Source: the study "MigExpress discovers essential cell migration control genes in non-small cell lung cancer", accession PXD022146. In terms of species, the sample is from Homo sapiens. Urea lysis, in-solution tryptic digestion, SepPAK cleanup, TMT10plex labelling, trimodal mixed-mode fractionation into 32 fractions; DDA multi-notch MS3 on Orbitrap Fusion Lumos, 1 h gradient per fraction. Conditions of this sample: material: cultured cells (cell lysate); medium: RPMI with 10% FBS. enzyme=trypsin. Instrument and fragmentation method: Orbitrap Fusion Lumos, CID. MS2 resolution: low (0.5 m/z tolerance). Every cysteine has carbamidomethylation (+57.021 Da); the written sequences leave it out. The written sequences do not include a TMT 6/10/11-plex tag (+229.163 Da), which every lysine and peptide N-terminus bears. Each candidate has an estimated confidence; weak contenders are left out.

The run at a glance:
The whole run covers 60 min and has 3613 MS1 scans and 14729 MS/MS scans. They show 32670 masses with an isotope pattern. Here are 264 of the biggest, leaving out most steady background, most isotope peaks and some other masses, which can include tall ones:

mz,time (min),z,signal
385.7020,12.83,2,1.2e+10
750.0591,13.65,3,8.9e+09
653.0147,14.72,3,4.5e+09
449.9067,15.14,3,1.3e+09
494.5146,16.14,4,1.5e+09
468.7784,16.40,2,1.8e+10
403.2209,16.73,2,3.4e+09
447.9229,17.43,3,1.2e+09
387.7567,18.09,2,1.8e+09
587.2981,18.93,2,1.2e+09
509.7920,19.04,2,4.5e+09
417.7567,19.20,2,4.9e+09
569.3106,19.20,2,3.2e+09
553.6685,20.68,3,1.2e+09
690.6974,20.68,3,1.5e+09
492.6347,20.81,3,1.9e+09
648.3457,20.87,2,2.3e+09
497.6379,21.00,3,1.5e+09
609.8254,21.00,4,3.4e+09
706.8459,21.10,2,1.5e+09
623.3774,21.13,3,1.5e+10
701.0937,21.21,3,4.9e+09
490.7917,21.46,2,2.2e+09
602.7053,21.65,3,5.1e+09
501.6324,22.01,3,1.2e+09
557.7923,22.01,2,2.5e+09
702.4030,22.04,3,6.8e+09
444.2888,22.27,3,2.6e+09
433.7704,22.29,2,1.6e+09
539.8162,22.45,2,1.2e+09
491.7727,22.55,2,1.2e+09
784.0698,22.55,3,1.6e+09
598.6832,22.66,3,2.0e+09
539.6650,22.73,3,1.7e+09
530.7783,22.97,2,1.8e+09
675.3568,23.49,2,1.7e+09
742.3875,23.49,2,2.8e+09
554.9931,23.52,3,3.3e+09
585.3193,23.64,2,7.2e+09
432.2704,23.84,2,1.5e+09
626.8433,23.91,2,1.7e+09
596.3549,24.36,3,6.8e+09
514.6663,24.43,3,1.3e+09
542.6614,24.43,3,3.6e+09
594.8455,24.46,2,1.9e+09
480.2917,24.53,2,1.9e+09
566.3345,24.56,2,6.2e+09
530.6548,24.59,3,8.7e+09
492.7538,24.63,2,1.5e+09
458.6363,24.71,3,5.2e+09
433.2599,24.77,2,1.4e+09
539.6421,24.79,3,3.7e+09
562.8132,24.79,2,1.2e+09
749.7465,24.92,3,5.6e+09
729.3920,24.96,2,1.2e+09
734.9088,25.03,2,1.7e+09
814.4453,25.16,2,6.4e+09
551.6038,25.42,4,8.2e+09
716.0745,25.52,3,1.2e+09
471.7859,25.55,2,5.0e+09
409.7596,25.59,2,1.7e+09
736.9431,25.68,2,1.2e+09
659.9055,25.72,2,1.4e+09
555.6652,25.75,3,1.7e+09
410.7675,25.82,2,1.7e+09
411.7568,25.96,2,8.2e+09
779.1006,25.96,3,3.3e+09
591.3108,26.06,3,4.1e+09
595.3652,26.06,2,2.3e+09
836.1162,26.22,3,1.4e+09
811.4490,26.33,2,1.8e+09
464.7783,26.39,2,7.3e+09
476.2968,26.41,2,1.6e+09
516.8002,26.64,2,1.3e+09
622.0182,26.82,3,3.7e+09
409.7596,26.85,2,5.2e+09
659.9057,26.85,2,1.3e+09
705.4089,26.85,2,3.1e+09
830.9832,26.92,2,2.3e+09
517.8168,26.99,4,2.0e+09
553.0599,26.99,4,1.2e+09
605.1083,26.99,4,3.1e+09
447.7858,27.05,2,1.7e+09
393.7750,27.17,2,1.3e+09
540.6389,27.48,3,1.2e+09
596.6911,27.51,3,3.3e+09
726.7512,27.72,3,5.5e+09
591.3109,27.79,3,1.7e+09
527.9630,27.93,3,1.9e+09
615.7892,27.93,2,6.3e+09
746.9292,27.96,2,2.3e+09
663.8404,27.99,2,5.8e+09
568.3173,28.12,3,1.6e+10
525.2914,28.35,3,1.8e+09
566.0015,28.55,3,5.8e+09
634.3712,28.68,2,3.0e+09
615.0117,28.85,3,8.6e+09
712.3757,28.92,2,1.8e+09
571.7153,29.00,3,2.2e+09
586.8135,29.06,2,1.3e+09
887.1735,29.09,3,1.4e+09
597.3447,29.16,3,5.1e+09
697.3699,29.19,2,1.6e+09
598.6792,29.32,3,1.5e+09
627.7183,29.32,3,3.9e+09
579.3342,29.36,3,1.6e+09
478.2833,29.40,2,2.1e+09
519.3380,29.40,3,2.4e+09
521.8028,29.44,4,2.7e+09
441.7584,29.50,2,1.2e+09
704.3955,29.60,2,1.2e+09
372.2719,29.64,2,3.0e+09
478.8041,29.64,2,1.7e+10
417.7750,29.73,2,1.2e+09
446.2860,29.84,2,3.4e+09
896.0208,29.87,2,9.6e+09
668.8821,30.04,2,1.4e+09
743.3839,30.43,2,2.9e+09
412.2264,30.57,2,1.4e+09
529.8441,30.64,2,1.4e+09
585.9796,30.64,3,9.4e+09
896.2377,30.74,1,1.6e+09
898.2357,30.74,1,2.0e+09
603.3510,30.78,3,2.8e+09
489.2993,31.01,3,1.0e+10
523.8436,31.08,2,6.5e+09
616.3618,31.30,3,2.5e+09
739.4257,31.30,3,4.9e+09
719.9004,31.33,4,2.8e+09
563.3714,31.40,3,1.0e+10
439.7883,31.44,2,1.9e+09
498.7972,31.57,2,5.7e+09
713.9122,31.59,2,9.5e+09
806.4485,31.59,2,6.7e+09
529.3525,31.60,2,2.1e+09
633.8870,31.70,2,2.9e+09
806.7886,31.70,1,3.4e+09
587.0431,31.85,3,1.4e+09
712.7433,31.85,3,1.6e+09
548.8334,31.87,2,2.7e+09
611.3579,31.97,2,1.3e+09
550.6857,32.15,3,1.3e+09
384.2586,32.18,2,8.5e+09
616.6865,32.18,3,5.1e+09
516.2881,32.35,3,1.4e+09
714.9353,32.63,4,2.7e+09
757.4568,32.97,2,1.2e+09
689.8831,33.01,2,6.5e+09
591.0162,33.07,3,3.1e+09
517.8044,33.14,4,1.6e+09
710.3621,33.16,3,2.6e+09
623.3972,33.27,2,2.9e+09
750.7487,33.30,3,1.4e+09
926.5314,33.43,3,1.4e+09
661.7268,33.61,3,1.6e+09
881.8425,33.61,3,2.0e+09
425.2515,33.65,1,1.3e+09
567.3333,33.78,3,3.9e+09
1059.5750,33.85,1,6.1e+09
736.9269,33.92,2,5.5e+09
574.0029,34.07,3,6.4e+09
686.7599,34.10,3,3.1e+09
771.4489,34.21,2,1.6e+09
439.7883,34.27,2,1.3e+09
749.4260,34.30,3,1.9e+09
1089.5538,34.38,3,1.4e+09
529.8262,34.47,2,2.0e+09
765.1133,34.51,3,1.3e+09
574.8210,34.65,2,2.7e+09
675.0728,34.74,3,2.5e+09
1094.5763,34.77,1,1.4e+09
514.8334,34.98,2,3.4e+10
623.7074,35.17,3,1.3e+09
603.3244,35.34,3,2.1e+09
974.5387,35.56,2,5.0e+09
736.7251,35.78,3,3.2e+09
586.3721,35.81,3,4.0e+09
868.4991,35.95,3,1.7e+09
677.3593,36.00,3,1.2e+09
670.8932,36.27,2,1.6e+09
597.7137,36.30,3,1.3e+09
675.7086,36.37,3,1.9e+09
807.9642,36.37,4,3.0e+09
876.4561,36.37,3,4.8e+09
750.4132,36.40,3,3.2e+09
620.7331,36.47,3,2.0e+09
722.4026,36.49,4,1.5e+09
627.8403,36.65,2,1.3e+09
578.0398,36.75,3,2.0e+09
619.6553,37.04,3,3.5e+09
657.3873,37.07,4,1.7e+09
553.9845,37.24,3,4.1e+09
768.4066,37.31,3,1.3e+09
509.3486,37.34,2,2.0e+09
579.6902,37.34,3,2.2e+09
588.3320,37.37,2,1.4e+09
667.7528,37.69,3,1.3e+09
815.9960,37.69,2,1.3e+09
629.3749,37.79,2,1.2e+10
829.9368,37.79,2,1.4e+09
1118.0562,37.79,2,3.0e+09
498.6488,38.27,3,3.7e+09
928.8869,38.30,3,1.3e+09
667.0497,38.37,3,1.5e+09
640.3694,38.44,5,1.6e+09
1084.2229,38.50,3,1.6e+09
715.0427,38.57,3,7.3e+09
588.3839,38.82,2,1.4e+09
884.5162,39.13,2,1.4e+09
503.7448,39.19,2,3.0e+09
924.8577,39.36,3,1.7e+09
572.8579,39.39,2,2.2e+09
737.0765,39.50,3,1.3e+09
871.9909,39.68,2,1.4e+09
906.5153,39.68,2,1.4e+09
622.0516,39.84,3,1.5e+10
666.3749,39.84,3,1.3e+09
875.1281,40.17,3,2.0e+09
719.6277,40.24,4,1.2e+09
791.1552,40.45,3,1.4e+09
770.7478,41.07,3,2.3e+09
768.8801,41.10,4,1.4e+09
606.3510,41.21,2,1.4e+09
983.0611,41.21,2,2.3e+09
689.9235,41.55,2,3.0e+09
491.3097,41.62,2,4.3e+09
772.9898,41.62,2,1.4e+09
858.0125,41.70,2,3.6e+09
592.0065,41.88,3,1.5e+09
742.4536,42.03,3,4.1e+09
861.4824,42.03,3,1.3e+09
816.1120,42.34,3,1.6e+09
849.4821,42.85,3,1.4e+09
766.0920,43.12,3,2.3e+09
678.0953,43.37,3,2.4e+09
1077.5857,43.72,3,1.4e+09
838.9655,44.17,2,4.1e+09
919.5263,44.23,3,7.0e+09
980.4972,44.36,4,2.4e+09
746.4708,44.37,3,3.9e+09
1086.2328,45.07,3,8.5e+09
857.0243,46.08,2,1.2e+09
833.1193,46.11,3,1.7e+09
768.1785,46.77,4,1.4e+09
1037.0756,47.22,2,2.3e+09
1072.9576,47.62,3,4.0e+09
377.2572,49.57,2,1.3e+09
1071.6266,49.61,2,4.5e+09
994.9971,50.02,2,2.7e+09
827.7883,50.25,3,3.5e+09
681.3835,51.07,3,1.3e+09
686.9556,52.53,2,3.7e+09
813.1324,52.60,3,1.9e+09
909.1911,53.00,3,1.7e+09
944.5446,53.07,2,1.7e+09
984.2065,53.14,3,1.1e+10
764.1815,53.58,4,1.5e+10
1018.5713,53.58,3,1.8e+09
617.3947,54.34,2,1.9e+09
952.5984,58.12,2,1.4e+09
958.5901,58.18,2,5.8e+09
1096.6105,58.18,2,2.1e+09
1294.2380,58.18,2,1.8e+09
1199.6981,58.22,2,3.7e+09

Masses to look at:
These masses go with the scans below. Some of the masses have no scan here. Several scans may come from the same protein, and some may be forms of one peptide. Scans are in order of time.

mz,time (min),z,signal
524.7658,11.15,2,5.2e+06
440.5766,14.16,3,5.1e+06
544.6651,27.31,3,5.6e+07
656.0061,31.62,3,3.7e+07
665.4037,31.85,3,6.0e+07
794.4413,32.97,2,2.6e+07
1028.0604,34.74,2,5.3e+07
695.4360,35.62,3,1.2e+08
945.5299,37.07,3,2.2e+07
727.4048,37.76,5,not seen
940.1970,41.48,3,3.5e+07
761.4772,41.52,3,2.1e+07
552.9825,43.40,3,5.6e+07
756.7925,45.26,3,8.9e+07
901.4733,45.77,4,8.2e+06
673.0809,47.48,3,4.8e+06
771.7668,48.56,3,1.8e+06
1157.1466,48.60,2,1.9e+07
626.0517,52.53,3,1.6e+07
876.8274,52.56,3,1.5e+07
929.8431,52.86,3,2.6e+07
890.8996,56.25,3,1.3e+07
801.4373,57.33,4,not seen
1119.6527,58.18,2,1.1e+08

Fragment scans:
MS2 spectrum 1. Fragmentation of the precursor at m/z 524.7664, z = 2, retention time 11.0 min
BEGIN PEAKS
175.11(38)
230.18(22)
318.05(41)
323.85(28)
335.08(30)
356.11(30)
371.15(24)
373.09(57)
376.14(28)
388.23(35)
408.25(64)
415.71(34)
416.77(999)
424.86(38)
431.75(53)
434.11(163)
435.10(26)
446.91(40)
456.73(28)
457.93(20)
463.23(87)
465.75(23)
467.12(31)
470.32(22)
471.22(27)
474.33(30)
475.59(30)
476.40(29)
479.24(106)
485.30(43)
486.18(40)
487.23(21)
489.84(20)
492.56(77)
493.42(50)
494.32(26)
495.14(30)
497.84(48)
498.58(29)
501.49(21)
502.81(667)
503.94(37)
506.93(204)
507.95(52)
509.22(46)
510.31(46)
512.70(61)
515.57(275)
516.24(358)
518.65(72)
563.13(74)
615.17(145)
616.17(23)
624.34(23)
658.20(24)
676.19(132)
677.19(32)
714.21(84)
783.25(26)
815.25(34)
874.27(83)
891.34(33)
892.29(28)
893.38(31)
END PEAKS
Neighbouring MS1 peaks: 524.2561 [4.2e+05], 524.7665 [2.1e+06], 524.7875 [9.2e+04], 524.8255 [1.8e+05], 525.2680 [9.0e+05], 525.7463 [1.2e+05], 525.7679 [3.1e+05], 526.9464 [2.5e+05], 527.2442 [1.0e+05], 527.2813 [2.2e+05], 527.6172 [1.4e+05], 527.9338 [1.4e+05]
Likeliest peptide: no confident match

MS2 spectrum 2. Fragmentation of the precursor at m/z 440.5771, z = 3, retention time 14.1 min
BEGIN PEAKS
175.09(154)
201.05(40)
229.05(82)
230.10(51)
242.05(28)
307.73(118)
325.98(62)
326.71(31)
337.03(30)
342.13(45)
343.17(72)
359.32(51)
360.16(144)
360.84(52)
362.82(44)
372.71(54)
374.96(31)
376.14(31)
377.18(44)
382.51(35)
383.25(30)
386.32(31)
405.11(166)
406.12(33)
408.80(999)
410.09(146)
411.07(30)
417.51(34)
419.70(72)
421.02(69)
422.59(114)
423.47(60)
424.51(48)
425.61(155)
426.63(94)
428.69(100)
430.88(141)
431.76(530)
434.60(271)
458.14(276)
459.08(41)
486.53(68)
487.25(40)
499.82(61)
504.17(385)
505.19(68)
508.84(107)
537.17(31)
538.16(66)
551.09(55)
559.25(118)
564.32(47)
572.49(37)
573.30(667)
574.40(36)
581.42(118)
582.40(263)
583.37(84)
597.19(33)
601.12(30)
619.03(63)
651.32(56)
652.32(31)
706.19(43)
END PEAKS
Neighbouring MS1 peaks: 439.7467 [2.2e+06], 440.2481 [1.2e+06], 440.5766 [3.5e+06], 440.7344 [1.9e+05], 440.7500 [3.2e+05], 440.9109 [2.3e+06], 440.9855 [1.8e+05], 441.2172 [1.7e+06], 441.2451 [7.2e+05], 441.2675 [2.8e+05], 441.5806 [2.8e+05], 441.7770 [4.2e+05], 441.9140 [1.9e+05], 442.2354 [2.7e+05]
Likeliest peptide: LDRSDVTER
Match probability: 99%
Protein: Lon protease homolog 2, peroxisomal (LONP2, Q86WA8)
Interpreted peaks: 175.09 y(1); 307.73 b(3)²⁺; 343.17 b(1); 405.11 y(3); 406.12 y(3) M+1; 408.80 b(5)²⁺; 422.59 y(7)-H2O²⁺; 431.76 y(7)²⁺; 434.60 precursor-H2O³⁺; 458.14 b(2) or b(6)²⁺; 504.17 y(4); 505.19 y(4) M+1; 508.84 b(7)²⁺; 573.30 b(8)²⁺; 706.19 y(6)

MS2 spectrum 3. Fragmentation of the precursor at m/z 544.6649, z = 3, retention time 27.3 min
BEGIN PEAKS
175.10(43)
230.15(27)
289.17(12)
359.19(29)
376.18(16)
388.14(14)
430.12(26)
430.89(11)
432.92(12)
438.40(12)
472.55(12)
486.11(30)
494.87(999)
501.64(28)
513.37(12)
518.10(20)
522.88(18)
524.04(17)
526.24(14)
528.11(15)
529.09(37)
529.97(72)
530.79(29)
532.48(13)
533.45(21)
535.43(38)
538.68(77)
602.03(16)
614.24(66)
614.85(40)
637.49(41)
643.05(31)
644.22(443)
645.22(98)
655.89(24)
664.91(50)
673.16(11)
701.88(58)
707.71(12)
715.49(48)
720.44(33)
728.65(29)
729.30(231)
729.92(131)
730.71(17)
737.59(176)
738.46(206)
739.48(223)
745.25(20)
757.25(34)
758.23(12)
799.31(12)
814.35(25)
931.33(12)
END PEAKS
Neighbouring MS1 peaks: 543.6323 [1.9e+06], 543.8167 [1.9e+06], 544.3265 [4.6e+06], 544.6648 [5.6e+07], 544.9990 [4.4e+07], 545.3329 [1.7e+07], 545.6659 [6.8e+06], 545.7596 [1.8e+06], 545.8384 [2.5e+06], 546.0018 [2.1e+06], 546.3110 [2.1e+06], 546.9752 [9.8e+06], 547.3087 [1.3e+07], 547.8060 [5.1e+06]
Likeliest peptide: EAVDILKTER
Match probability: 99%
Protein: Adenosine deaminase (ADA, P00813)
Interpreted peaks: 175.10 y(1); 359.19 b(1); 430.12 b(2); 494.87 y(6)²⁺; 529.09 b(3); 538.68 precursor-H2O³⁺; 614.24 b(7)²⁺; 637.49 y(9)²⁺; 644.22 b(4); 645.22 b(4) M+1; 655.89 b(8)-H2O²⁺; 664.91 b(8)²⁺; 720.44 b(9)-H2O²⁺; 729.30 b(9)²⁺; 739.48 b(5)-H2O; 757.25 b(5); 758.23 b(5) M+1

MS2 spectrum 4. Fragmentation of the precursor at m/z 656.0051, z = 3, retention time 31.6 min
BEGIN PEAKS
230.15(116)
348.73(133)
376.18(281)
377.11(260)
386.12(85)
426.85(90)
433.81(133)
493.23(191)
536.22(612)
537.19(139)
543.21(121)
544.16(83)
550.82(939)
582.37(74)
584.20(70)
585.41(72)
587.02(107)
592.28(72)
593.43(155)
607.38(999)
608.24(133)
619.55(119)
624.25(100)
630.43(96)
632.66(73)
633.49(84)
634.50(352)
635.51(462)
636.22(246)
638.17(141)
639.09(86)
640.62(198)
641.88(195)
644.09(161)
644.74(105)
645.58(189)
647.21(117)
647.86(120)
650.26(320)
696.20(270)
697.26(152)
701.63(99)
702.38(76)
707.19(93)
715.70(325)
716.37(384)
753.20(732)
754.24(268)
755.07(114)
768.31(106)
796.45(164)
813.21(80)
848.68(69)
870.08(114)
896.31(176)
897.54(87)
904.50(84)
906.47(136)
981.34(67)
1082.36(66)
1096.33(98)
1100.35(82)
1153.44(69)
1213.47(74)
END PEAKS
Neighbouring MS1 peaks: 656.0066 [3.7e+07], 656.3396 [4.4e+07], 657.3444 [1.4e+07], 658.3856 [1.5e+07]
Likeliest peptide: HLGFSVDDLGCCK
Match probability: 99%
Protein: Cobalamin trafficking protein CblD (MMADHC, Q9H3L0)
Interpreted peaks: 348.73 y(3)²⁺; 376.18 y(1); 386.12 b(5)²⁺; 426.85 b(6)-H2O²⁺; 433.81 y(5)²⁺; 493.23 b(7)²⁺; 536.22 y(2); 550.82 b(8)²⁺; 607.38 b(9)²⁺; 632.66 y(9)-H2O²⁺; 635.51 b(10)²⁺; 641.88 y(9)²⁺; 650.26 precursor-H2O³⁺; 696.20 y(3); 697.26 y(3) M+1; 715.70 b(11)²⁺ or y(10)²⁺; 753.20 y(4); 754.24 y(4) M+1; 981.34 y(6); 1082.36 b(8)-H2O; 1096.33 y(7); 1100.35 b(8); 1213.47 b(9)

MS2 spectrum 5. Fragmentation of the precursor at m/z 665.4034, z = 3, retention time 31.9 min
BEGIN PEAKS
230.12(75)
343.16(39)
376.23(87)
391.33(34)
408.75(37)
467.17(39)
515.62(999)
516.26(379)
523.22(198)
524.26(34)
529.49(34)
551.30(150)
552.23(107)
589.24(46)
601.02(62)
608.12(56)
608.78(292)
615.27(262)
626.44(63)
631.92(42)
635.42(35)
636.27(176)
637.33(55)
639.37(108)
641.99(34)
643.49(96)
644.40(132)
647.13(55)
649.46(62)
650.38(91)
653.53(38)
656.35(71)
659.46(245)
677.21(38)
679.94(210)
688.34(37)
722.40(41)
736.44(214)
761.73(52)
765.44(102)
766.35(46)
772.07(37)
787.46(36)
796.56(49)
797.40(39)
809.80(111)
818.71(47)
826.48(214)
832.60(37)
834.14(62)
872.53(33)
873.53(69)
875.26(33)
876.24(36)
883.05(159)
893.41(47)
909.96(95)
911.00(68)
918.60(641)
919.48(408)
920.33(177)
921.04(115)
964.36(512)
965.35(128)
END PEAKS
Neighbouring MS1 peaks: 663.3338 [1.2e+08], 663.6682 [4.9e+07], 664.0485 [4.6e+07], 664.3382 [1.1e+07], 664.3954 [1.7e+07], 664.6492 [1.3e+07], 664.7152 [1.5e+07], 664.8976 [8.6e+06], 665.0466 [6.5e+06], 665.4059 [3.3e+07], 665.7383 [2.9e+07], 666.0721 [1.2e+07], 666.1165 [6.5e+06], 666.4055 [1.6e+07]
Likeliest peptide: ISKQDAQELFK
Match probability: 99%
Protein: Crooked neck-like protein 1 (CRNKL1, Q9BZJ0)
Interpreted peaks: 343.16 b(1); 376.23 y(1); 515.62 b(5)²⁺; 523.22 y(2); 524.26 y(2) M+1; 551.30 b(6)²⁺ or y(10)³⁺; 615.27 b(7)²⁺; 636.27 y(3); 637.33 y(3) M+1; 659.46 precursor-H2O³⁺; 679.94 b(8)²⁺; 736.44 b(9)²⁺; 765.44 y(4); 766.35 y(4) M+1; 787.46 b(3); 809.80 b(10)²⁺; 826.48 y(10)²⁺; 893.41 y(5); 964.36 y(6); 965.35 y(6) M+1

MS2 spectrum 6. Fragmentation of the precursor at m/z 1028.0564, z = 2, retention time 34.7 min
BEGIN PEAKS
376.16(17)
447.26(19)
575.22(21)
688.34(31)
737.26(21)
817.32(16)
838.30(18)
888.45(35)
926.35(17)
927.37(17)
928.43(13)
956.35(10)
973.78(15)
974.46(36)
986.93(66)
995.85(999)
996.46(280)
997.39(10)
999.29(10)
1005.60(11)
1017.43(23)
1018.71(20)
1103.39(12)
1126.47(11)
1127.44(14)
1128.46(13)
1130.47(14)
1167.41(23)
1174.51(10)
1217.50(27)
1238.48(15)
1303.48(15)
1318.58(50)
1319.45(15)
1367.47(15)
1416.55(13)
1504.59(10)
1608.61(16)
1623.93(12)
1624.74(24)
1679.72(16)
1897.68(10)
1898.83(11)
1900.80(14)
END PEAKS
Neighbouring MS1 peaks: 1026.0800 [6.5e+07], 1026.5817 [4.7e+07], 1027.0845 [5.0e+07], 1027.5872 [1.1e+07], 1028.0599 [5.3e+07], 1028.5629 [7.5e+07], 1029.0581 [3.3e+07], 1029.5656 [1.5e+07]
Likeliest peptide: SSM[Oxidation]SVTSLEAELQAK
Match probability: 99%
Protein: Sideroflexin-1 (SFXN1, Q9H9B4)
Interpreted peaks: 575.22 y(3); 688.34 y(4); 737.26 b(5); 817.32 y(5); 838.30 b(6); 888.45 y(6); 1017.43 y(7); 1167.41 b(9); 1217.50 y(9); 1238.48 b(10); 1318.58 y(10); 1319.45 y(10) M+1; 1679.72 b(14)

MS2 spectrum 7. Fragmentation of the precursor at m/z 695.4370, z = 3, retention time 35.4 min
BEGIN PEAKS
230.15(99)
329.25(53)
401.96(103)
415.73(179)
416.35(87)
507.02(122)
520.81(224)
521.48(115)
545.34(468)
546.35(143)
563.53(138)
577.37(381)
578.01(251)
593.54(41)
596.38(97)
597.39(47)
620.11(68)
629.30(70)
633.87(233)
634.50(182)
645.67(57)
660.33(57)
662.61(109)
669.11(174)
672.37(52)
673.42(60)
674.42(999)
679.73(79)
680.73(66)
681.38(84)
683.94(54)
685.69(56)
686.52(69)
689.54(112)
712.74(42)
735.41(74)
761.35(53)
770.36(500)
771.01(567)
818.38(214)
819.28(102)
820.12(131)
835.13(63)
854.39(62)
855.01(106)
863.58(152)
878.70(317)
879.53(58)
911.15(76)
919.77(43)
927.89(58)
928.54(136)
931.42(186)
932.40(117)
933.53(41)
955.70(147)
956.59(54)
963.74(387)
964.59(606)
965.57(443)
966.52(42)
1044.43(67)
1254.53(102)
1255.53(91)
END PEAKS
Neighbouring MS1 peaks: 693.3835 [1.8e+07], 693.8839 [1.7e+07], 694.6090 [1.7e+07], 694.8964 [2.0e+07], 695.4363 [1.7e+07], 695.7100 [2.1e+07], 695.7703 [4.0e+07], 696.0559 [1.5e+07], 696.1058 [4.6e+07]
Likeliest peptide: VSGKPLLIGTDVSLAR
Match probability: 99%
Protein: DDB1- and CUL4-associated factor 1 (DCAF1, Q9Y4B6)
Interpreted peaks: 329.25 b(1); 415.73 b(4)²⁺; 416.35 b(2); 520.81 b(6)²⁺; 545.34 y(5); 546.35 y(5) M+1; 577.37 b(7)²⁺; 633.87 b(8)²⁺; 660.33 y(6); 662.61 b(9)²⁺; 689.54 precursor-H2O³⁺; 761.35 y(7); 770.36 b(11)²⁺; 818.38 y(8); 819.28 y(8) M+1; 820.12 b(12)²⁺; 835.13 y(14)²⁺; 855.01 b(13)-NH3²⁺ or b(13)-H2O²⁺; 863.58 b(13)²⁺; 878.70 y(15)²⁺; 911.15 b(14)-H2O²⁺; 931.42 y(9); 932.40 y(9) M+1; 955.70 b(15)²⁺; 1044.43 y(10); 1254.53 y(12); 1255.53 y(12) M+1

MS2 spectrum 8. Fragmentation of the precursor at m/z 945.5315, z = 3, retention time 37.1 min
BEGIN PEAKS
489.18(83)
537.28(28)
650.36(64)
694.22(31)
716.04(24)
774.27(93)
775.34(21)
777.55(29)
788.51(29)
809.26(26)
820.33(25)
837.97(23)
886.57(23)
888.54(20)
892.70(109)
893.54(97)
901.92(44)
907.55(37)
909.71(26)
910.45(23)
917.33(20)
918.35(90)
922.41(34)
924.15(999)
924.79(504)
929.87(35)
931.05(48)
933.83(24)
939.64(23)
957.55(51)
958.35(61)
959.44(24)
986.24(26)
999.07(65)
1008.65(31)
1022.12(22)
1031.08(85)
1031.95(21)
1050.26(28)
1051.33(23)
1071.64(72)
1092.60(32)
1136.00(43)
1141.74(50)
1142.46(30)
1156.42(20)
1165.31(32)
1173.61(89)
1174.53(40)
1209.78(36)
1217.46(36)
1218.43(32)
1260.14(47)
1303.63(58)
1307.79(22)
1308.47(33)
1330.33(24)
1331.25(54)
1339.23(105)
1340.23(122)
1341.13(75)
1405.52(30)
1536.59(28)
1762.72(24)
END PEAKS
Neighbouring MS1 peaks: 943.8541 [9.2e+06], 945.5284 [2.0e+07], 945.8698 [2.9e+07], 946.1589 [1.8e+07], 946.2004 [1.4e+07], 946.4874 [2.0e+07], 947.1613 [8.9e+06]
Likeliest peptide: SGDLGDM[Oxidation]EPLKGTTPLMQKI
Match probability: 99%
Protein: a variant or close relative of Catenin delta-1 (CTNND1, O60716)
Interpreted peaks: 489.18 y(2) or b(3); 774.27 b(6); 775.34 b(6) M+1; 809.26 b(11)²⁺; 837.97 b(12)²⁺; 892.70 y(12)²⁺; 957.55 y(13)²⁺; 958.35 y(6); 959.44 y(6) M+1; 1031.08 y(14)²⁺; 1050.26 b(8); 1051.33 b(8) M+1; 1142.46 y(8)-H2O; 1173.61 b(18)²⁺ or y(17)²⁺; 1217.46 y(9); 1218.43 y(9) M+1

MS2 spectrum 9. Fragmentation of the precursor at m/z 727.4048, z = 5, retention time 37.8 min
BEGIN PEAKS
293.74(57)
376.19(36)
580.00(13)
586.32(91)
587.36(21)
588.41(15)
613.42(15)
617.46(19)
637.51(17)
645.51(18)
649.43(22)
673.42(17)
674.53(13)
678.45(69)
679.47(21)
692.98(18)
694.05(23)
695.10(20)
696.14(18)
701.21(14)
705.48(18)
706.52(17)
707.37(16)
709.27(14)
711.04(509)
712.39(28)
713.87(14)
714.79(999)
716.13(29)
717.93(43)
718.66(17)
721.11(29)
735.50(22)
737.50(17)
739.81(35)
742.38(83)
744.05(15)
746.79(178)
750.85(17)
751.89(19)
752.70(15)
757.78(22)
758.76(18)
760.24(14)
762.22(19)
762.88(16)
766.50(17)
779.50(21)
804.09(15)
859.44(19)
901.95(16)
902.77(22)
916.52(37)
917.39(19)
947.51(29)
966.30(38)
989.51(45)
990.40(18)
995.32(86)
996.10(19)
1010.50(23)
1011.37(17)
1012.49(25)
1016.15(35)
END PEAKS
Likeliest peptide: none found

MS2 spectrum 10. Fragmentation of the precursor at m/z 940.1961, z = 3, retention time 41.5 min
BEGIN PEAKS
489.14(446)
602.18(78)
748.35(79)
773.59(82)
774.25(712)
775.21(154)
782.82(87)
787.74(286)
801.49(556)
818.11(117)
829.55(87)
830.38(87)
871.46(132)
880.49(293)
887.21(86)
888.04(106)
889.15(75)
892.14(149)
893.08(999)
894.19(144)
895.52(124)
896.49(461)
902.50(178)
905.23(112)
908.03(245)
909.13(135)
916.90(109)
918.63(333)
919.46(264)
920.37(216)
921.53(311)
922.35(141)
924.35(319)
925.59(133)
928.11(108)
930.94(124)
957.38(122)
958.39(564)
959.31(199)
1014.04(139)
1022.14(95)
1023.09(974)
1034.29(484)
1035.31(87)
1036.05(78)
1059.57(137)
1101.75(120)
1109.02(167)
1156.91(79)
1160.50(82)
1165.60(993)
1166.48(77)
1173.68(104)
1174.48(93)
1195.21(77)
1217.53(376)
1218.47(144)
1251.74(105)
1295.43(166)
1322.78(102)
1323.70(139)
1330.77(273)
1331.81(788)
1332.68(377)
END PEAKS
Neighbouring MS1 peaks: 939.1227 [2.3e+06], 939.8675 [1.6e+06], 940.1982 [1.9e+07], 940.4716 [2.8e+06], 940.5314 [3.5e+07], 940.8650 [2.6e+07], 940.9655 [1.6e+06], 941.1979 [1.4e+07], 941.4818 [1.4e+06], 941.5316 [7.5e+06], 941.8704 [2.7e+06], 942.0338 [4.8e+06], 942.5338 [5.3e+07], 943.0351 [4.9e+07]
Compared with scan 8, this peptide measures about 16.01 Da lighter. Recurring here: that scan's b(6), y(6), y(9), y(12)²⁺ and y(13)²⁺. Moved by the same mass, divided by the ion's charge: that scan's b(8) to 1034.29, b(11)²⁺ to 801.49, y(14)²⁺ to 1023.09.
Likeliest peptide: SGDLGDMEPLKGTTPLMQKI
Match probability: 99%
Protein: a variant or close relative of Catenin delta-1 (CTNND1, O60716)
Interpreted peaks: 489.14 b(3) or y(2); 602.18 b(4); 748.35 y(4); 774.25 b(6); 775.21 b(6) M+1; 787.74 y(10)²⁺; 801.49 b(11)²⁺; 871.46 b(13)-H2O²⁺; 880.49 b(13)²⁺; 887.21 b(7)-H2O; 893.08 y(12)²⁺; 896.49 b(19)³⁺; 905.23 b(7); 930.94 b(14)²⁺; 957.38 y(13)²⁺; 958.39 y(6); 959.31 y(6) M+1; 1023.09 y(14)²⁺; 1034.29 b(8); 1035.31 b(8) M+1; 1036.05 b(16)²⁺; 1059.57 y(7); 1101.75 b(17)²⁺; 1109.02 y(16)²⁺; 1160.50 y(8); 1165.60 b(18)²⁺ or y(17)²⁺; 1217.53 y(9); 1218.47 y(9) M+1; 1251.74 y(19)²⁺

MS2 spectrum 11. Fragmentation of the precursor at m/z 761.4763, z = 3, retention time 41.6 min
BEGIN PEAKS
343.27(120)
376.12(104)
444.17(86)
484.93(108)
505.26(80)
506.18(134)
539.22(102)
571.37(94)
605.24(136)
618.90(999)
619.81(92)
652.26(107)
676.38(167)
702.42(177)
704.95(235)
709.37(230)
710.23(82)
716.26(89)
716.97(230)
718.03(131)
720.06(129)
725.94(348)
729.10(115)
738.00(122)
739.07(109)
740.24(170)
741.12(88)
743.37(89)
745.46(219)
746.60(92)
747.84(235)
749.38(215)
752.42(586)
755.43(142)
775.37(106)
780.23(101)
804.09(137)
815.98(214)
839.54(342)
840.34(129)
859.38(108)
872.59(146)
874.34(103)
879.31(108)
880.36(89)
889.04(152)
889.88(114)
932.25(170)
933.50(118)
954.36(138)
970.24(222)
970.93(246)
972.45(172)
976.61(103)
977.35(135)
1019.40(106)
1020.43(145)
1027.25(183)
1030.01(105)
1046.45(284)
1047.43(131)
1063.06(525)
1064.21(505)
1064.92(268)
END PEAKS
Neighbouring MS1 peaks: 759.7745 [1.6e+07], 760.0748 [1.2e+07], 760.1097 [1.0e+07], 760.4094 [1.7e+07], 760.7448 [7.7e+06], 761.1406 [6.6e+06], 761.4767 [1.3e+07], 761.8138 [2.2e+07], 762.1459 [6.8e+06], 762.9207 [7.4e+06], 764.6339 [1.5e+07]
Likeliest peptide: LYVAVVGDKVQLYK
Match probability: 99%
Protein: Arf-GAP with Rho-GAP domain, ANK repeat and PH domain-containing protein 1 (ARAP1, Q96P48)
Interpreted peaks: 343.27 b(1); 376.12 y(1); 506.18 b(2); 539.22 y(2); 605.24 b(3); 618.90 y(6)²⁺; 652.26 y(3); 676.38 b(4) or y(7)²⁺; 702.42 b(9)²⁺; 704.95 y(8)²⁺; 752.42 b(10)²⁺; 775.37 b(5); 804.09 y(10)²⁺; 815.98 b(11)²⁺; 839.54 y(11)²⁺; 872.59 b(12)²⁺; 889.04 y(12)²⁺; 954.36 b(13)²⁺; 970.93 y(13)²⁺

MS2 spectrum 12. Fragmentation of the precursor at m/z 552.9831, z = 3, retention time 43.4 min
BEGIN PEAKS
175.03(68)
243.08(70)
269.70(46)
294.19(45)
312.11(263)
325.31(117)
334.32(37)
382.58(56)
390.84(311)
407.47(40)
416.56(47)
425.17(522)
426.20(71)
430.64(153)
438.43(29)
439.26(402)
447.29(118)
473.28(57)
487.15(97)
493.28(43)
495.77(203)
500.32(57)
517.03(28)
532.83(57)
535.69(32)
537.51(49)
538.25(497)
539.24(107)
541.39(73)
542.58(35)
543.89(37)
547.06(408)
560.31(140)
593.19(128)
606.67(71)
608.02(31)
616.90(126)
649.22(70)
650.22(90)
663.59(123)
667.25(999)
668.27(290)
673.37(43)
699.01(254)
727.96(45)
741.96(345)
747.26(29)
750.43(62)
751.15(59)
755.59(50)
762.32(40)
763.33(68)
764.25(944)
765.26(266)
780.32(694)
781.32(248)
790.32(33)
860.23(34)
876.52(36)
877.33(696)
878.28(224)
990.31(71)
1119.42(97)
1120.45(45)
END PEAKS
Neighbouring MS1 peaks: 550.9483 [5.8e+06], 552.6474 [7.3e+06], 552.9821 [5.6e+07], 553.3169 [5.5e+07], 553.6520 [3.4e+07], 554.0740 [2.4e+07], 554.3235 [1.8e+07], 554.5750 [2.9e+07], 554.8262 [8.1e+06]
Likeliest peptide: FSEGNILELLHR
Match probability: 99%
Protein: Condensin complex subunit 3 (NCAPG, Q9BPX3)
Interpreted peaks: 175.03 y(1); 269.70 y(4)²⁺; 312.11 y(2); 390.84 y(6)²⁺; 425.17 y(3); 426.20 y(3) M+1; 430.64 b(6)-H2O²⁺ or b(6)-NH3²⁺; 439.26 b(6)²⁺; 447.29 y(7)²⁺; 487.15 b(7)-H2O²⁺ or b(7)-NH3²⁺; 495.77 b(7)²⁺; 532.83 y(9)²⁺; 538.25 y(4); 539.24 y(4) M+1; 547.06 precursor-H2O³⁺; 560.31 b(8)²⁺; 593.19 b(3); 616.90 b(9)²⁺; 649.22 y(5)-H2O; 650.22 b(4); 667.25 y(5); 668.27 y(5) M+1; 673.37 b(10)²⁺; 741.96 b(11)²⁺; 747.26 b(5)-NH3; 762.32 y(6)-H2O; 763.33 y(6)-NH3; 764.25 b(5); 765.26 b(5) M+1; 780.32 y(6); 781.32 y(6) M+1; 877.33 b(6); 878.28 b(6) M+1; 1119.42 b(8); 1120.45 b(8) M+1

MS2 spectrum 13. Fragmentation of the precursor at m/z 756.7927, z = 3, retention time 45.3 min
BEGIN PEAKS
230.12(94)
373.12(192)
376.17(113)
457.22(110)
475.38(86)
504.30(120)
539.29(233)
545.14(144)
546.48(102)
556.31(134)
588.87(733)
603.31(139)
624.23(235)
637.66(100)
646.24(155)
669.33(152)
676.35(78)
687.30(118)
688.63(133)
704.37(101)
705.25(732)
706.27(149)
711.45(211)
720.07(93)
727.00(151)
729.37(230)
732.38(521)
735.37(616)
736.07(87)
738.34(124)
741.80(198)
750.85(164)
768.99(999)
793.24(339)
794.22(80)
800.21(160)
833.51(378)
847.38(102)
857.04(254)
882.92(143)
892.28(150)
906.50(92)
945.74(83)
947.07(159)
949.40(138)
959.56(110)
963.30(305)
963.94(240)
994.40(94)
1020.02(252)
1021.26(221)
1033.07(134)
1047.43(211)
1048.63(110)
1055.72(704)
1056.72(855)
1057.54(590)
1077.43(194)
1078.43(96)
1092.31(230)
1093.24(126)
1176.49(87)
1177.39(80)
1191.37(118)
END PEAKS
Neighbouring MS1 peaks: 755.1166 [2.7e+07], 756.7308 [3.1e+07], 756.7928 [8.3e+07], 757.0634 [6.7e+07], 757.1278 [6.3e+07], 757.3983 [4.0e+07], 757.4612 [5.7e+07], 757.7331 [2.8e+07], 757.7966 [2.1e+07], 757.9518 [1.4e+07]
Likeliest peptide: LNVIFTKFDEVQK
Match probability: 99%
Protein: CLIP-associating protein 1 (CLASP1, Q7Z460)
Interpreted peaks: 376.17 y(1); 457.22 b(2); 504.30 y(2); 539.29 b(3)-NH3; 556.31 b(3); 603.31 y(3); 669.33 b(4); 676.35 y(7)²⁺; 711.45 b(8)²⁺; 727.00 y(8)²⁺; 732.38 y(4); 750.85 precursor-H2O³⁺; 768.99 b(9)²⁺; 833.51 b(10)²⁺; 847.38 y(5); 857.04 y(10)²⁺; 882.92 b(11)²⁺; 906.50 y(11)²⁺; 947.07 b(12)²⁺; 963.30 y(12)²⁺; 994.40 y(6)

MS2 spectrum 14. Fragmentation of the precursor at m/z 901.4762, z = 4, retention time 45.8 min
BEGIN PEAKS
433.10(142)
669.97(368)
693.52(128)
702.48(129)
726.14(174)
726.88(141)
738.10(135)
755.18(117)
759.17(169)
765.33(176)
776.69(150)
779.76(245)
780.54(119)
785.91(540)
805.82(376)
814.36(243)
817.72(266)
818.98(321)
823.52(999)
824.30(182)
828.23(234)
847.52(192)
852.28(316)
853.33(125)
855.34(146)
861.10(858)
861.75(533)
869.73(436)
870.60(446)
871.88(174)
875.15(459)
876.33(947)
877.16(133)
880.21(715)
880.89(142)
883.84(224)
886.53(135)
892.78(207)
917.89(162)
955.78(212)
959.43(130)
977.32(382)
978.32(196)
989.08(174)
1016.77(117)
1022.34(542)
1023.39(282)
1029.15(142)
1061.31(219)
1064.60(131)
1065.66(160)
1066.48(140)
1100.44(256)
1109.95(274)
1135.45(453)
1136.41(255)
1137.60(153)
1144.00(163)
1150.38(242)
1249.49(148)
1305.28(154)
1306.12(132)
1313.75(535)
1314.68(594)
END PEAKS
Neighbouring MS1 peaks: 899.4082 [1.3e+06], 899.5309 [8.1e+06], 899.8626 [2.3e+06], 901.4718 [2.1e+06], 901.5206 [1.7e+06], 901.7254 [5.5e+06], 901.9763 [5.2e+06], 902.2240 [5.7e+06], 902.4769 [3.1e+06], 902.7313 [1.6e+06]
Likeliest peptide: NTDQASMPDNTAAQKVSHLLGINVTDFTR
Match probability: 99%
Protein: Myosin-9 (MYH9, P35579)
Interpreted peaks: 738.10 y(6); 759.17 b(5); 785.91 b(18)³⁺; 823.52 b(19)³⁺; 828.23 b(6)-H2O; 852.28 y(7); 853.33 y(7) M+1; 861.10 b(20)³⁺; 876.33 y(22)³⁺; 880.21 b(21)³⁺; 917.89 b(22)³⁺; 977.32 b(7); 978.32 b(7) M+1; 1022.34 y(9); 1023.39 y(9) M+1; 1029.15 y(16)²⁺; 1064.60 y(17)²⁺; 1100.44 y(18)²⁺ or b(17)-H2O²⁺; 1109.95 b(17)²⁺ or b(27)³⁺; 1135.45 y(10); 1136.41 y(10) M+1; 1150.38 y(19)²⁺; 1313.75 y(22)²⁺

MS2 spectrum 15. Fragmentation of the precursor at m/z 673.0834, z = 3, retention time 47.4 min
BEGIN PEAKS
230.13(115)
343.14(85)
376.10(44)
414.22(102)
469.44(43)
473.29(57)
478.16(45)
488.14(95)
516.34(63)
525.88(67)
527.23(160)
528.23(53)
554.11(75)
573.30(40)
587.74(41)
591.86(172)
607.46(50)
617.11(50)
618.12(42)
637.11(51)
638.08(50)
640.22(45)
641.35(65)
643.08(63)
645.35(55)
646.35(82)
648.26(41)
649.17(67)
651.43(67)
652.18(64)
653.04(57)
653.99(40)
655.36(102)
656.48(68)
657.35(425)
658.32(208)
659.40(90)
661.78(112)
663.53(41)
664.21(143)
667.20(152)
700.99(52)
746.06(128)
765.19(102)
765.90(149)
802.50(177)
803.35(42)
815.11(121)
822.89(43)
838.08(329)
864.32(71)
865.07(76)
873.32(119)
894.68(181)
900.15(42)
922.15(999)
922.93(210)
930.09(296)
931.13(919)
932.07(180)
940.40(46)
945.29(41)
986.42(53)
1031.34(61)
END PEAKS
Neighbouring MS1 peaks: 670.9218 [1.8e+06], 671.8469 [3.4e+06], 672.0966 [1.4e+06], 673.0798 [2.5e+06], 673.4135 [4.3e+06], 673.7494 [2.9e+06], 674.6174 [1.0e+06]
Likeliest peptide: LALFQAIGKEVVDR
Match probability: 99%
Protein: Epiplakin (EPPK1, P58107)
Interpreted peaks: 343.14 b(1); 414.22 b(2); 488.14 y(4); 516.34 y(7)²⁺; 527.23 b(3); 528.23 b(3) M+1; 617.11 y(5); 646.35 a(4); 667.20 precursor-H2O³⁺; 700.99 b(9)²⁺; 746.06 y(11)²⁺; 765.90 b(10)²⁺; 802.50 y(12)²⁺ or b(5); 815.11 b(11)²⁺; 838.08 y(13)²⁺; 873.32 b(6); 922.15 b(13)²⁺; 986.42 b(7); 1031.34 y(7)

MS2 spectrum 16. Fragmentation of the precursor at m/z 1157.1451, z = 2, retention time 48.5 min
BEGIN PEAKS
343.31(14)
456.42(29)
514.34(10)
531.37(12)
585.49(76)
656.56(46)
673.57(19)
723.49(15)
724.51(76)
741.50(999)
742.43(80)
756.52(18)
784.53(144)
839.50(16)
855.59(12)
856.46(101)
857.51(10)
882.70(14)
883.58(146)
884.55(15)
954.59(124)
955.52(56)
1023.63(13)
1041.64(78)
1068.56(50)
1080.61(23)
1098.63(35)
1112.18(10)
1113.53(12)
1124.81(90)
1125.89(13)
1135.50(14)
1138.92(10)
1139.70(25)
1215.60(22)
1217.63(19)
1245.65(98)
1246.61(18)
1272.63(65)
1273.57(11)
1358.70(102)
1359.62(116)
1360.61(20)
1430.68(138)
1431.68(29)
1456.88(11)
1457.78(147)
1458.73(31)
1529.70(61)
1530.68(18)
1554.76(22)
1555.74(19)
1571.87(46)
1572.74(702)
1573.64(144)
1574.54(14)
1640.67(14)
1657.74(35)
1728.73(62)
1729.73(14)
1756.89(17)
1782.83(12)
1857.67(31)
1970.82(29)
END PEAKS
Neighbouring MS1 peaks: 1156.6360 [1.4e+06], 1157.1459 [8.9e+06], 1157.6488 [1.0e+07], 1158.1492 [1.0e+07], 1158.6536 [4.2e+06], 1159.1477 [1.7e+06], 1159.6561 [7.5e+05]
Likeliest peptide: LLEAQVASGFLVDPLNNQR
Match probability: 99%
Protein: Epiplakin (EPPK1, P58107)
Interpreted peaks: 456.42 b(2); 585.49 b(3); 656.56 b(4); 724.51 y(6)-NH3; 741.50 y(6); 742.43 y(6) M+1; 784.53 b(5); 856.46 y(7); 857.51 y(7) M+1; 883.58 b(6); 884.55 b(6) M+1; 954.59 b(7); 1041.64 b(8); 1068.56 y(9); 1080.61 b(9)-H2O; 1098.63 b(9); 1215.60 y(10); 1245.65 b(10); 1246.61 b(10) M+1; 1272.63 y(11); 1273.57 y(11) M+1; 1358.70 b(11); 1359.62 y(12); 1360.61 y(12) M+1; 1430.68 y(13); 1431.68 y(13) M+1; 1457.78 b(12); 1458.73 b(12) M+1; 1529.70 y(14); 1530.68 y(14) M+1; 1554.76 b(13)-H2O; 1572.74 b(13); 1573.64 b(13) M+1; 1657.74 y(15); 1728.73 y(16); 1729.73 y(16) M+1; 1970.82 y(18)

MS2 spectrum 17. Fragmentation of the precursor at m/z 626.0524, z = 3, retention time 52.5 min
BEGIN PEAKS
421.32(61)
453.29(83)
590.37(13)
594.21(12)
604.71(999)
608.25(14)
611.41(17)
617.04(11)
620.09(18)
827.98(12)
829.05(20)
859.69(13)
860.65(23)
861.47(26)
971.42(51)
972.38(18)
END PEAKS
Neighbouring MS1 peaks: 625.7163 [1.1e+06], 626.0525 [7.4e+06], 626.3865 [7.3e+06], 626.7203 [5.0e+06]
Likeliest peptide: AVETLLDLIM[Oxidation]KR
Match probability: 60%
Protein: Ras-related protein Rab-27B (RAB27B, O00194), if the peptide is right
Interpreted peaks: 453.29 y(5)²⁺; 971.42 b(7); 972.38 b(7) M+1

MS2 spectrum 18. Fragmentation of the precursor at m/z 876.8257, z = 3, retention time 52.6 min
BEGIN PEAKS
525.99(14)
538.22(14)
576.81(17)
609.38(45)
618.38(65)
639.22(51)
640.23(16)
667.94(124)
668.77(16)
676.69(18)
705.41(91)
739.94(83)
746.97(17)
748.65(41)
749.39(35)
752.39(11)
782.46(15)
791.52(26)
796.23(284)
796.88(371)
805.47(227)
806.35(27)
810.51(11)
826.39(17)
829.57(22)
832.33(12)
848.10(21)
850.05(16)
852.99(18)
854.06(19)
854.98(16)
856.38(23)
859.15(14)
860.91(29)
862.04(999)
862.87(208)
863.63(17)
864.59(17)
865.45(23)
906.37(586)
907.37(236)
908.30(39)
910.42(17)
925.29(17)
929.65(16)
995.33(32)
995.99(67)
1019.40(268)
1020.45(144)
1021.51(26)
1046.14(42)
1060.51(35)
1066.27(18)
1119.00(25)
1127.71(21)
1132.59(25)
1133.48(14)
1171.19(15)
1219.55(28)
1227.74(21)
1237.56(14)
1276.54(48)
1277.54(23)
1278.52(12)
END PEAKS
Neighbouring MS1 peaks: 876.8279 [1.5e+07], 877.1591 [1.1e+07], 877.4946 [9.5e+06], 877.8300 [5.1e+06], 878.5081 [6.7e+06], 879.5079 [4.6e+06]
Likeliest peptide: HNTDAGLLTTVGSLLPGITYSLR
Match probability: 99%
Protein: Receptor-type tyrosine-protein phosphatase F (PTPRF, P10586)
Interpreted peaks: 639.22 y(5); 640.23 y(5) M+1; 667.94 b(11)-H2O²⁺; 705.41 b(12)²⁺; 739.94 b(13)-H2O²⁺; 796.23 b(14)-H2O²⁺; 805.47 b(14)²⁺; 862.04 b(15)²⁺; 906.37 y(8); 907.37 y(8) M+1; 1019.40 y(9); 1020.45 y(9) M+1; 1046.14 b(19)²⁺; 1127.71 b(20)²⁺; 1132.59 y(10); 1133.48 y(10) M+1; 1219.55 y(11); 1227.74 b(22)²⁺; 1276.54 y(12); 1277.54 y(12) M+1

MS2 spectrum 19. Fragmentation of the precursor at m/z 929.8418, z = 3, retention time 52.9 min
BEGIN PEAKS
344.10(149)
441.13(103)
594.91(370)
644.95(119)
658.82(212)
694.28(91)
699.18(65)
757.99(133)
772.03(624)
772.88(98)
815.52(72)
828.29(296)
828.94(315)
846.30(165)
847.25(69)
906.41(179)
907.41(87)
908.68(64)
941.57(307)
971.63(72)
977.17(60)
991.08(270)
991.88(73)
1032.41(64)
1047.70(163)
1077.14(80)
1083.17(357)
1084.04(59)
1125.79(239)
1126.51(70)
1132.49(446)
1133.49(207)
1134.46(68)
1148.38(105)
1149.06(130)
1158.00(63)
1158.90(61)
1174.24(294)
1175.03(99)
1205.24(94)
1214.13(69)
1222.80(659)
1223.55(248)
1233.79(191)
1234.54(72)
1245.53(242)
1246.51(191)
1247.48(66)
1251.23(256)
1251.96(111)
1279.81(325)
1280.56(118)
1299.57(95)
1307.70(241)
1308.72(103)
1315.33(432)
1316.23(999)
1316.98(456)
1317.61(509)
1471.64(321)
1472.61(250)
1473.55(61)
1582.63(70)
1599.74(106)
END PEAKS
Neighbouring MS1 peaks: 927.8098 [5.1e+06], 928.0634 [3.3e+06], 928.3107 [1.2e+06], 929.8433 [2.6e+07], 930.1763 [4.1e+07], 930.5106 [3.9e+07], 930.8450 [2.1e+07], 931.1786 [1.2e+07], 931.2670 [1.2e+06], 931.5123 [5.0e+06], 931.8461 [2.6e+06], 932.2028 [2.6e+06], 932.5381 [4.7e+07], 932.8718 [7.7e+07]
Likeliest peptide: GGPPPPNWRQPELPEVIAMLGFR
Match probability: 99%
Protein: Catenin delta-1 (CTNND1, O60716)
Interpreted peaks: 344.10 b(2); 441.13 b(3); 594.91 b(9)²⁺; 658.82 b(10)²⁺; 694.28 y(6); 772.03 b(12)²⁺; 815.52 y(21)³⁺; 828.94 b(13)²⁺; 846.30 b(7); 847.25 b(7) M+1; 906.41 y(8); 907.41 y(8) M+1; 941.57 b(15)²⁺; 971.63 y(16)²⁺; 991.08 b(16)²⁺; 1032.41 b(8); 1047.70 b(17)²⁺; 1077.14 y(18)²⁺; 1083.17 b(18)²⁺; 1125.79 y(19)²⁺; 1132.49 y(10); 1133.49 y(10) M+1; 1149.06 b(19)²⁺; 1174.24 y(20)²⁺; 1205.24 b(20)²⁺; 1222.80 y(21)²⁺; 1233.79 b(21)²⁺; 1245.53 y(11); 1246.51 y(11) M+1; 1251.23 y(22)²⁺; 1299.57 b(10)-NH3; 1471.64 y(13); 1472.61 y(13) M+1; 1582.63 y(14)-NH3; 1599.74 y(14)

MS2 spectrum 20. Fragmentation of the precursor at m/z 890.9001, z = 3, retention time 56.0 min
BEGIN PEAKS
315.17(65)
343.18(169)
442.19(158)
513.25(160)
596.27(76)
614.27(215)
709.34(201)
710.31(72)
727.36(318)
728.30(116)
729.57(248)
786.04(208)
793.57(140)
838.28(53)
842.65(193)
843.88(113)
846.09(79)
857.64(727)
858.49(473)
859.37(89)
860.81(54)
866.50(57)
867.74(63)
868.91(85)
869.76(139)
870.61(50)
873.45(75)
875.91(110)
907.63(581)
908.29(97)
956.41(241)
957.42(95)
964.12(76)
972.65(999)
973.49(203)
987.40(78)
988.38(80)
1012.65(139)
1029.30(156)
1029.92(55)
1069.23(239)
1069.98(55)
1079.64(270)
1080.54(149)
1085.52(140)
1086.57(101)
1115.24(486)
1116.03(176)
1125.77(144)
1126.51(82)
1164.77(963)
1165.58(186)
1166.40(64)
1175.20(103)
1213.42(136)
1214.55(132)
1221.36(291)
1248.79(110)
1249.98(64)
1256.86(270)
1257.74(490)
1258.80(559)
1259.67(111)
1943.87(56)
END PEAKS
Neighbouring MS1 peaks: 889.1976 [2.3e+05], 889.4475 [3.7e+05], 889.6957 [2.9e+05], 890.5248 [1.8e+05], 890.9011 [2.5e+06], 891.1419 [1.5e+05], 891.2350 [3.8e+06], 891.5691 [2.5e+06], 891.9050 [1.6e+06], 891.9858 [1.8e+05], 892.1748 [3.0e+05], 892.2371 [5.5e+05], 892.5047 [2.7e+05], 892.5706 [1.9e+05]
Likeliest peptide: IVATLPYIKQEVPIIIVFR
Match probability: 99%
Protein: DNA-directed RNA polymerase II subunit RPB2 (POLR2B, P30876)
Interpreted peaks: 315.17 a(1); 343.18 b(1); 442.19 b(2); 513.25 b(3); 596.27 b(4)-H2O; 614.27 b(4); 709.34 b(5)-H2O; 710.31 b(5)-H2O M+1; 727.36 b(5); 728.30 b(5) M+1; 729.57 b(9)²⁺; 786.04 y(11)²⁺; 793.57 b(10)²⁺; 842.65 y(12)²⁺; 857.64 y(7) or b(11)²⁺; 907.63 b(12)²⁺; 956.41 y(8) or b(13)²⁺; 972.65 y(14)²⁺; 987.40 b(7); 1012.65 b(14)²⁺; 1029.30 y(15)²⁺; 1069.23 b(15)²⁺; 1079.64 y(16)²⁺; 1085.52 y(9); 1086.57 y(9) M+1; 1115.24 y(17)²⁺; 1125.77 b(16)²⁺; 1164.77 y(18)²⁺; 1175.20 b(17)²⁺; 1248.79 b(18)²⁺

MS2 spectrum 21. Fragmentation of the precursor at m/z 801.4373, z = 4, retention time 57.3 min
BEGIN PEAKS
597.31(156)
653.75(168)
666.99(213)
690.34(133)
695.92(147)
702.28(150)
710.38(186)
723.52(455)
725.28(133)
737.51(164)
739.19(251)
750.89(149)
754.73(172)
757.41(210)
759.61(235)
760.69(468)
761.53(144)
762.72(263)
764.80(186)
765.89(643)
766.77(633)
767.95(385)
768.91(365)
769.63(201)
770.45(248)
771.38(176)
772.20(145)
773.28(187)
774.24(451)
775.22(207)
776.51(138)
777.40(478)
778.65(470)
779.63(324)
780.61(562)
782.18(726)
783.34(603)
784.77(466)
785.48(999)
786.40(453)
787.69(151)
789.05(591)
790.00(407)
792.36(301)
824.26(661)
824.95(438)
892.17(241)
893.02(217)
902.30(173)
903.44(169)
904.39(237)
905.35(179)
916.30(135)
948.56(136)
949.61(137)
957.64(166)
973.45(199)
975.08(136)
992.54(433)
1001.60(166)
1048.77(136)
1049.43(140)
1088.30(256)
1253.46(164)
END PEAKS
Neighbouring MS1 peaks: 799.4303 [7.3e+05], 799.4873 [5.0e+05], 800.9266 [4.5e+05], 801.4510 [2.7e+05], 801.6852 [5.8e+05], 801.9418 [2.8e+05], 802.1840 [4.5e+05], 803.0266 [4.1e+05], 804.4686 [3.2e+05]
Likeliest peptide: QKVFLEELMAPVASIWLSQDM[Oxidation]HR
Match probability: 99%
Protein: Exportin-5 (XPO5, Q9HAV4)
Interpreted peaks: 666.99 b(7)²⁺; 702.28 y(5); 723.52 b(8)²⁺; 778.65 y(13)²⁺; 789.05 b(9)²⁺ or y(6); 902.30 y(7); 1001.60 b(14)²⁺; 1088.30 y(8)

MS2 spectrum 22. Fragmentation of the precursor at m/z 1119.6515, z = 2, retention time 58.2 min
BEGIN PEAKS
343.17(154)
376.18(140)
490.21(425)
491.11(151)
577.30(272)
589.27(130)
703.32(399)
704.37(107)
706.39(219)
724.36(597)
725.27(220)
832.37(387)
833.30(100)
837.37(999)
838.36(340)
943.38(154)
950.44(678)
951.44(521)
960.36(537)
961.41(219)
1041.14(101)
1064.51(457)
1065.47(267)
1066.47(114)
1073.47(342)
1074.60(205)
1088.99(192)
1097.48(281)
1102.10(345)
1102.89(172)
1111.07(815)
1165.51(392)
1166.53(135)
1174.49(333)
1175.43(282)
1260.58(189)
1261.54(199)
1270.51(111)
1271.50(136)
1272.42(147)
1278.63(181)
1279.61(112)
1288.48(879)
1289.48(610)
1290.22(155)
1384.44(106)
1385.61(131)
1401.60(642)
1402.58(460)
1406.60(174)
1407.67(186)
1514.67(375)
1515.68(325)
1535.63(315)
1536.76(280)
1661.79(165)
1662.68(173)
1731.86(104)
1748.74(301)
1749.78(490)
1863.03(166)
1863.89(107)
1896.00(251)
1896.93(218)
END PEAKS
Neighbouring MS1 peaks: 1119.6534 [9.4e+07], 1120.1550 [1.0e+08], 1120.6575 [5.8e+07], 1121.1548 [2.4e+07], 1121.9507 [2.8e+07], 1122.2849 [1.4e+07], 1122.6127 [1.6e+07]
Likeliest peptide: IFSFLLNTLQENVNK
Match probability: 99%
Protein: Exportin-5 (XPO5, Q9HAV4)
Interpreted peaks: 343.17 b(1); 376.18 y(1); 490.21 y(2) or b(2); 577.30 b(3); 589.27 y(3); 703.32 y(4); 704.37 y(4) M+1; 706.39 b(4)-H2O; 724.36 b(4); 725.27 b(4) M+1; 832.37 y(5); 833.30 y(5) M+1; 837.37 b(5); 838.36 b(5) M+1; 943.38 y(6)-NH3; 950.44 b(6); 951.44 b(6) M+1; 960.36 y(6); 961.41 y(6) M+1; 1064.51 b(7); 1065.47 b(7) M+1; 1073.47 y(7); 1074.60 y(7) M+1; 1165.51 b(8); 1166.53 b(8) M+1; 1174.49 y(8); 1175.43 y(8) M+1; 1260.58 b(9)-H2O; 1261.54 b(9)-NH3; 1270.51 y(9)-H2O; 1271.50 y(9)-NH3; 1278.63 b(9); 1279.61 b(9) M+1; 1288.48 y(9); 1289.48 y(9) M+1; 1401.60 y(10); 1402.58 y(10) M+1; 1406.60 b(10); 1407.67 b(10) M+1; 1514.67 y(11); 1515.68 y(11) M+1; 1535.63 b(11); 1536.76 b(11) M+1; 1661.79 y(12); 1662.68 y(12) M+1; 1731.86 b(13)-NH3 or y(13)-NH3; 1748.74 y(13); 1896.00 y(14); 1896.93 y(14) M+1

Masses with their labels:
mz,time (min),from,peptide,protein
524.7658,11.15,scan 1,not assigned,-
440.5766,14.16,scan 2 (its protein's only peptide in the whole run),LDRSDVTER,LONP2 (rests on one peptide)
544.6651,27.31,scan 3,EAVDILKTER,ADA
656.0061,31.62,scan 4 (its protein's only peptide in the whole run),HLGFSVDDLGCCK,MMADHC (rests on one peptide)
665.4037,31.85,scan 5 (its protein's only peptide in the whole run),ISKQDAQELFK,CRNKL1 (rests on one peptide)
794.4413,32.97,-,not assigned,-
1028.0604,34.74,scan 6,SSM[Oxidation]SVTSLEAELQAK,SFXN1
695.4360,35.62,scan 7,VSGKPLLIGTDVSLAR,DCAF1
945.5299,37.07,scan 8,SGDLGDM[Oxidation]EPLKGTTPLMQKI,a variant or close relative of CTNND1
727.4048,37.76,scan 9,not assigned,-
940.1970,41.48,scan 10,SGDLGDMEPLKGTTPLMQKI,a variant or close relative of CTNND1
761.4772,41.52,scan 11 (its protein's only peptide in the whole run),LYVAVVGDKVQLYK,ARAP1 (rests on one peptide)
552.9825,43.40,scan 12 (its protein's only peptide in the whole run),FSEGNILELLHR,NCAPG (rests on one peptide)
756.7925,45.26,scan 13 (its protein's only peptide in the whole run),LNVIFTKFDEVQK,CLASP1 (rests on one peptide)
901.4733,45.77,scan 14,NTDQASMPDNTAAQKVSHLLGINVTDFTR,MYH9
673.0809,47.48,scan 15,LALFQAIGKEVVDR,EPPK1
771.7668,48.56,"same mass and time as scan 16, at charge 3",LLEAQVASGFLVDPLNNQR,EPPK1
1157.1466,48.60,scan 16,LLEAQVASGFLVDPLNNQR,EPPK1
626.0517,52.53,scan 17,AVETLLDLIM[Oxidation]KR (uncertain),"RAB27B, if the peptide is right"
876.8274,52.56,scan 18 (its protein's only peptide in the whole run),HNTDAGLLTTVGSLLPGITYSLR,PTPRF (rests on one peptide)
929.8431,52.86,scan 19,GGPPPPNWRQPELPEVIAMLGFR,CTNND1
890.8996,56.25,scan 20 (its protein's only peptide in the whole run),IVATLPYIKQEVPIIIVFR,POLR2B (rests on one peptide)
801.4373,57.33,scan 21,QKVFLEELMAPVASIWLSQDM[Oxidation]HR,XPO5
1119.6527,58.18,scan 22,IFSFLLNTLQENVNK,XPO5

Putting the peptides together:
- Scans 8, 10 and 19: 2 peptides of Catenin delta-1 (CTNND1, O60716) or of its close relatives.
- Scans 15 and 16: 2 peptides of Epiplakin (EPPK1, P58107). These scans cover residues 131-144 and 1279-1297 of its 5088 residues.
- Scans 21 and 22: 2 peptides of Exportin-5 (XPO5, Q9HAV4). These scans cover residues 189-203 and 665-687 of its 1204 residues.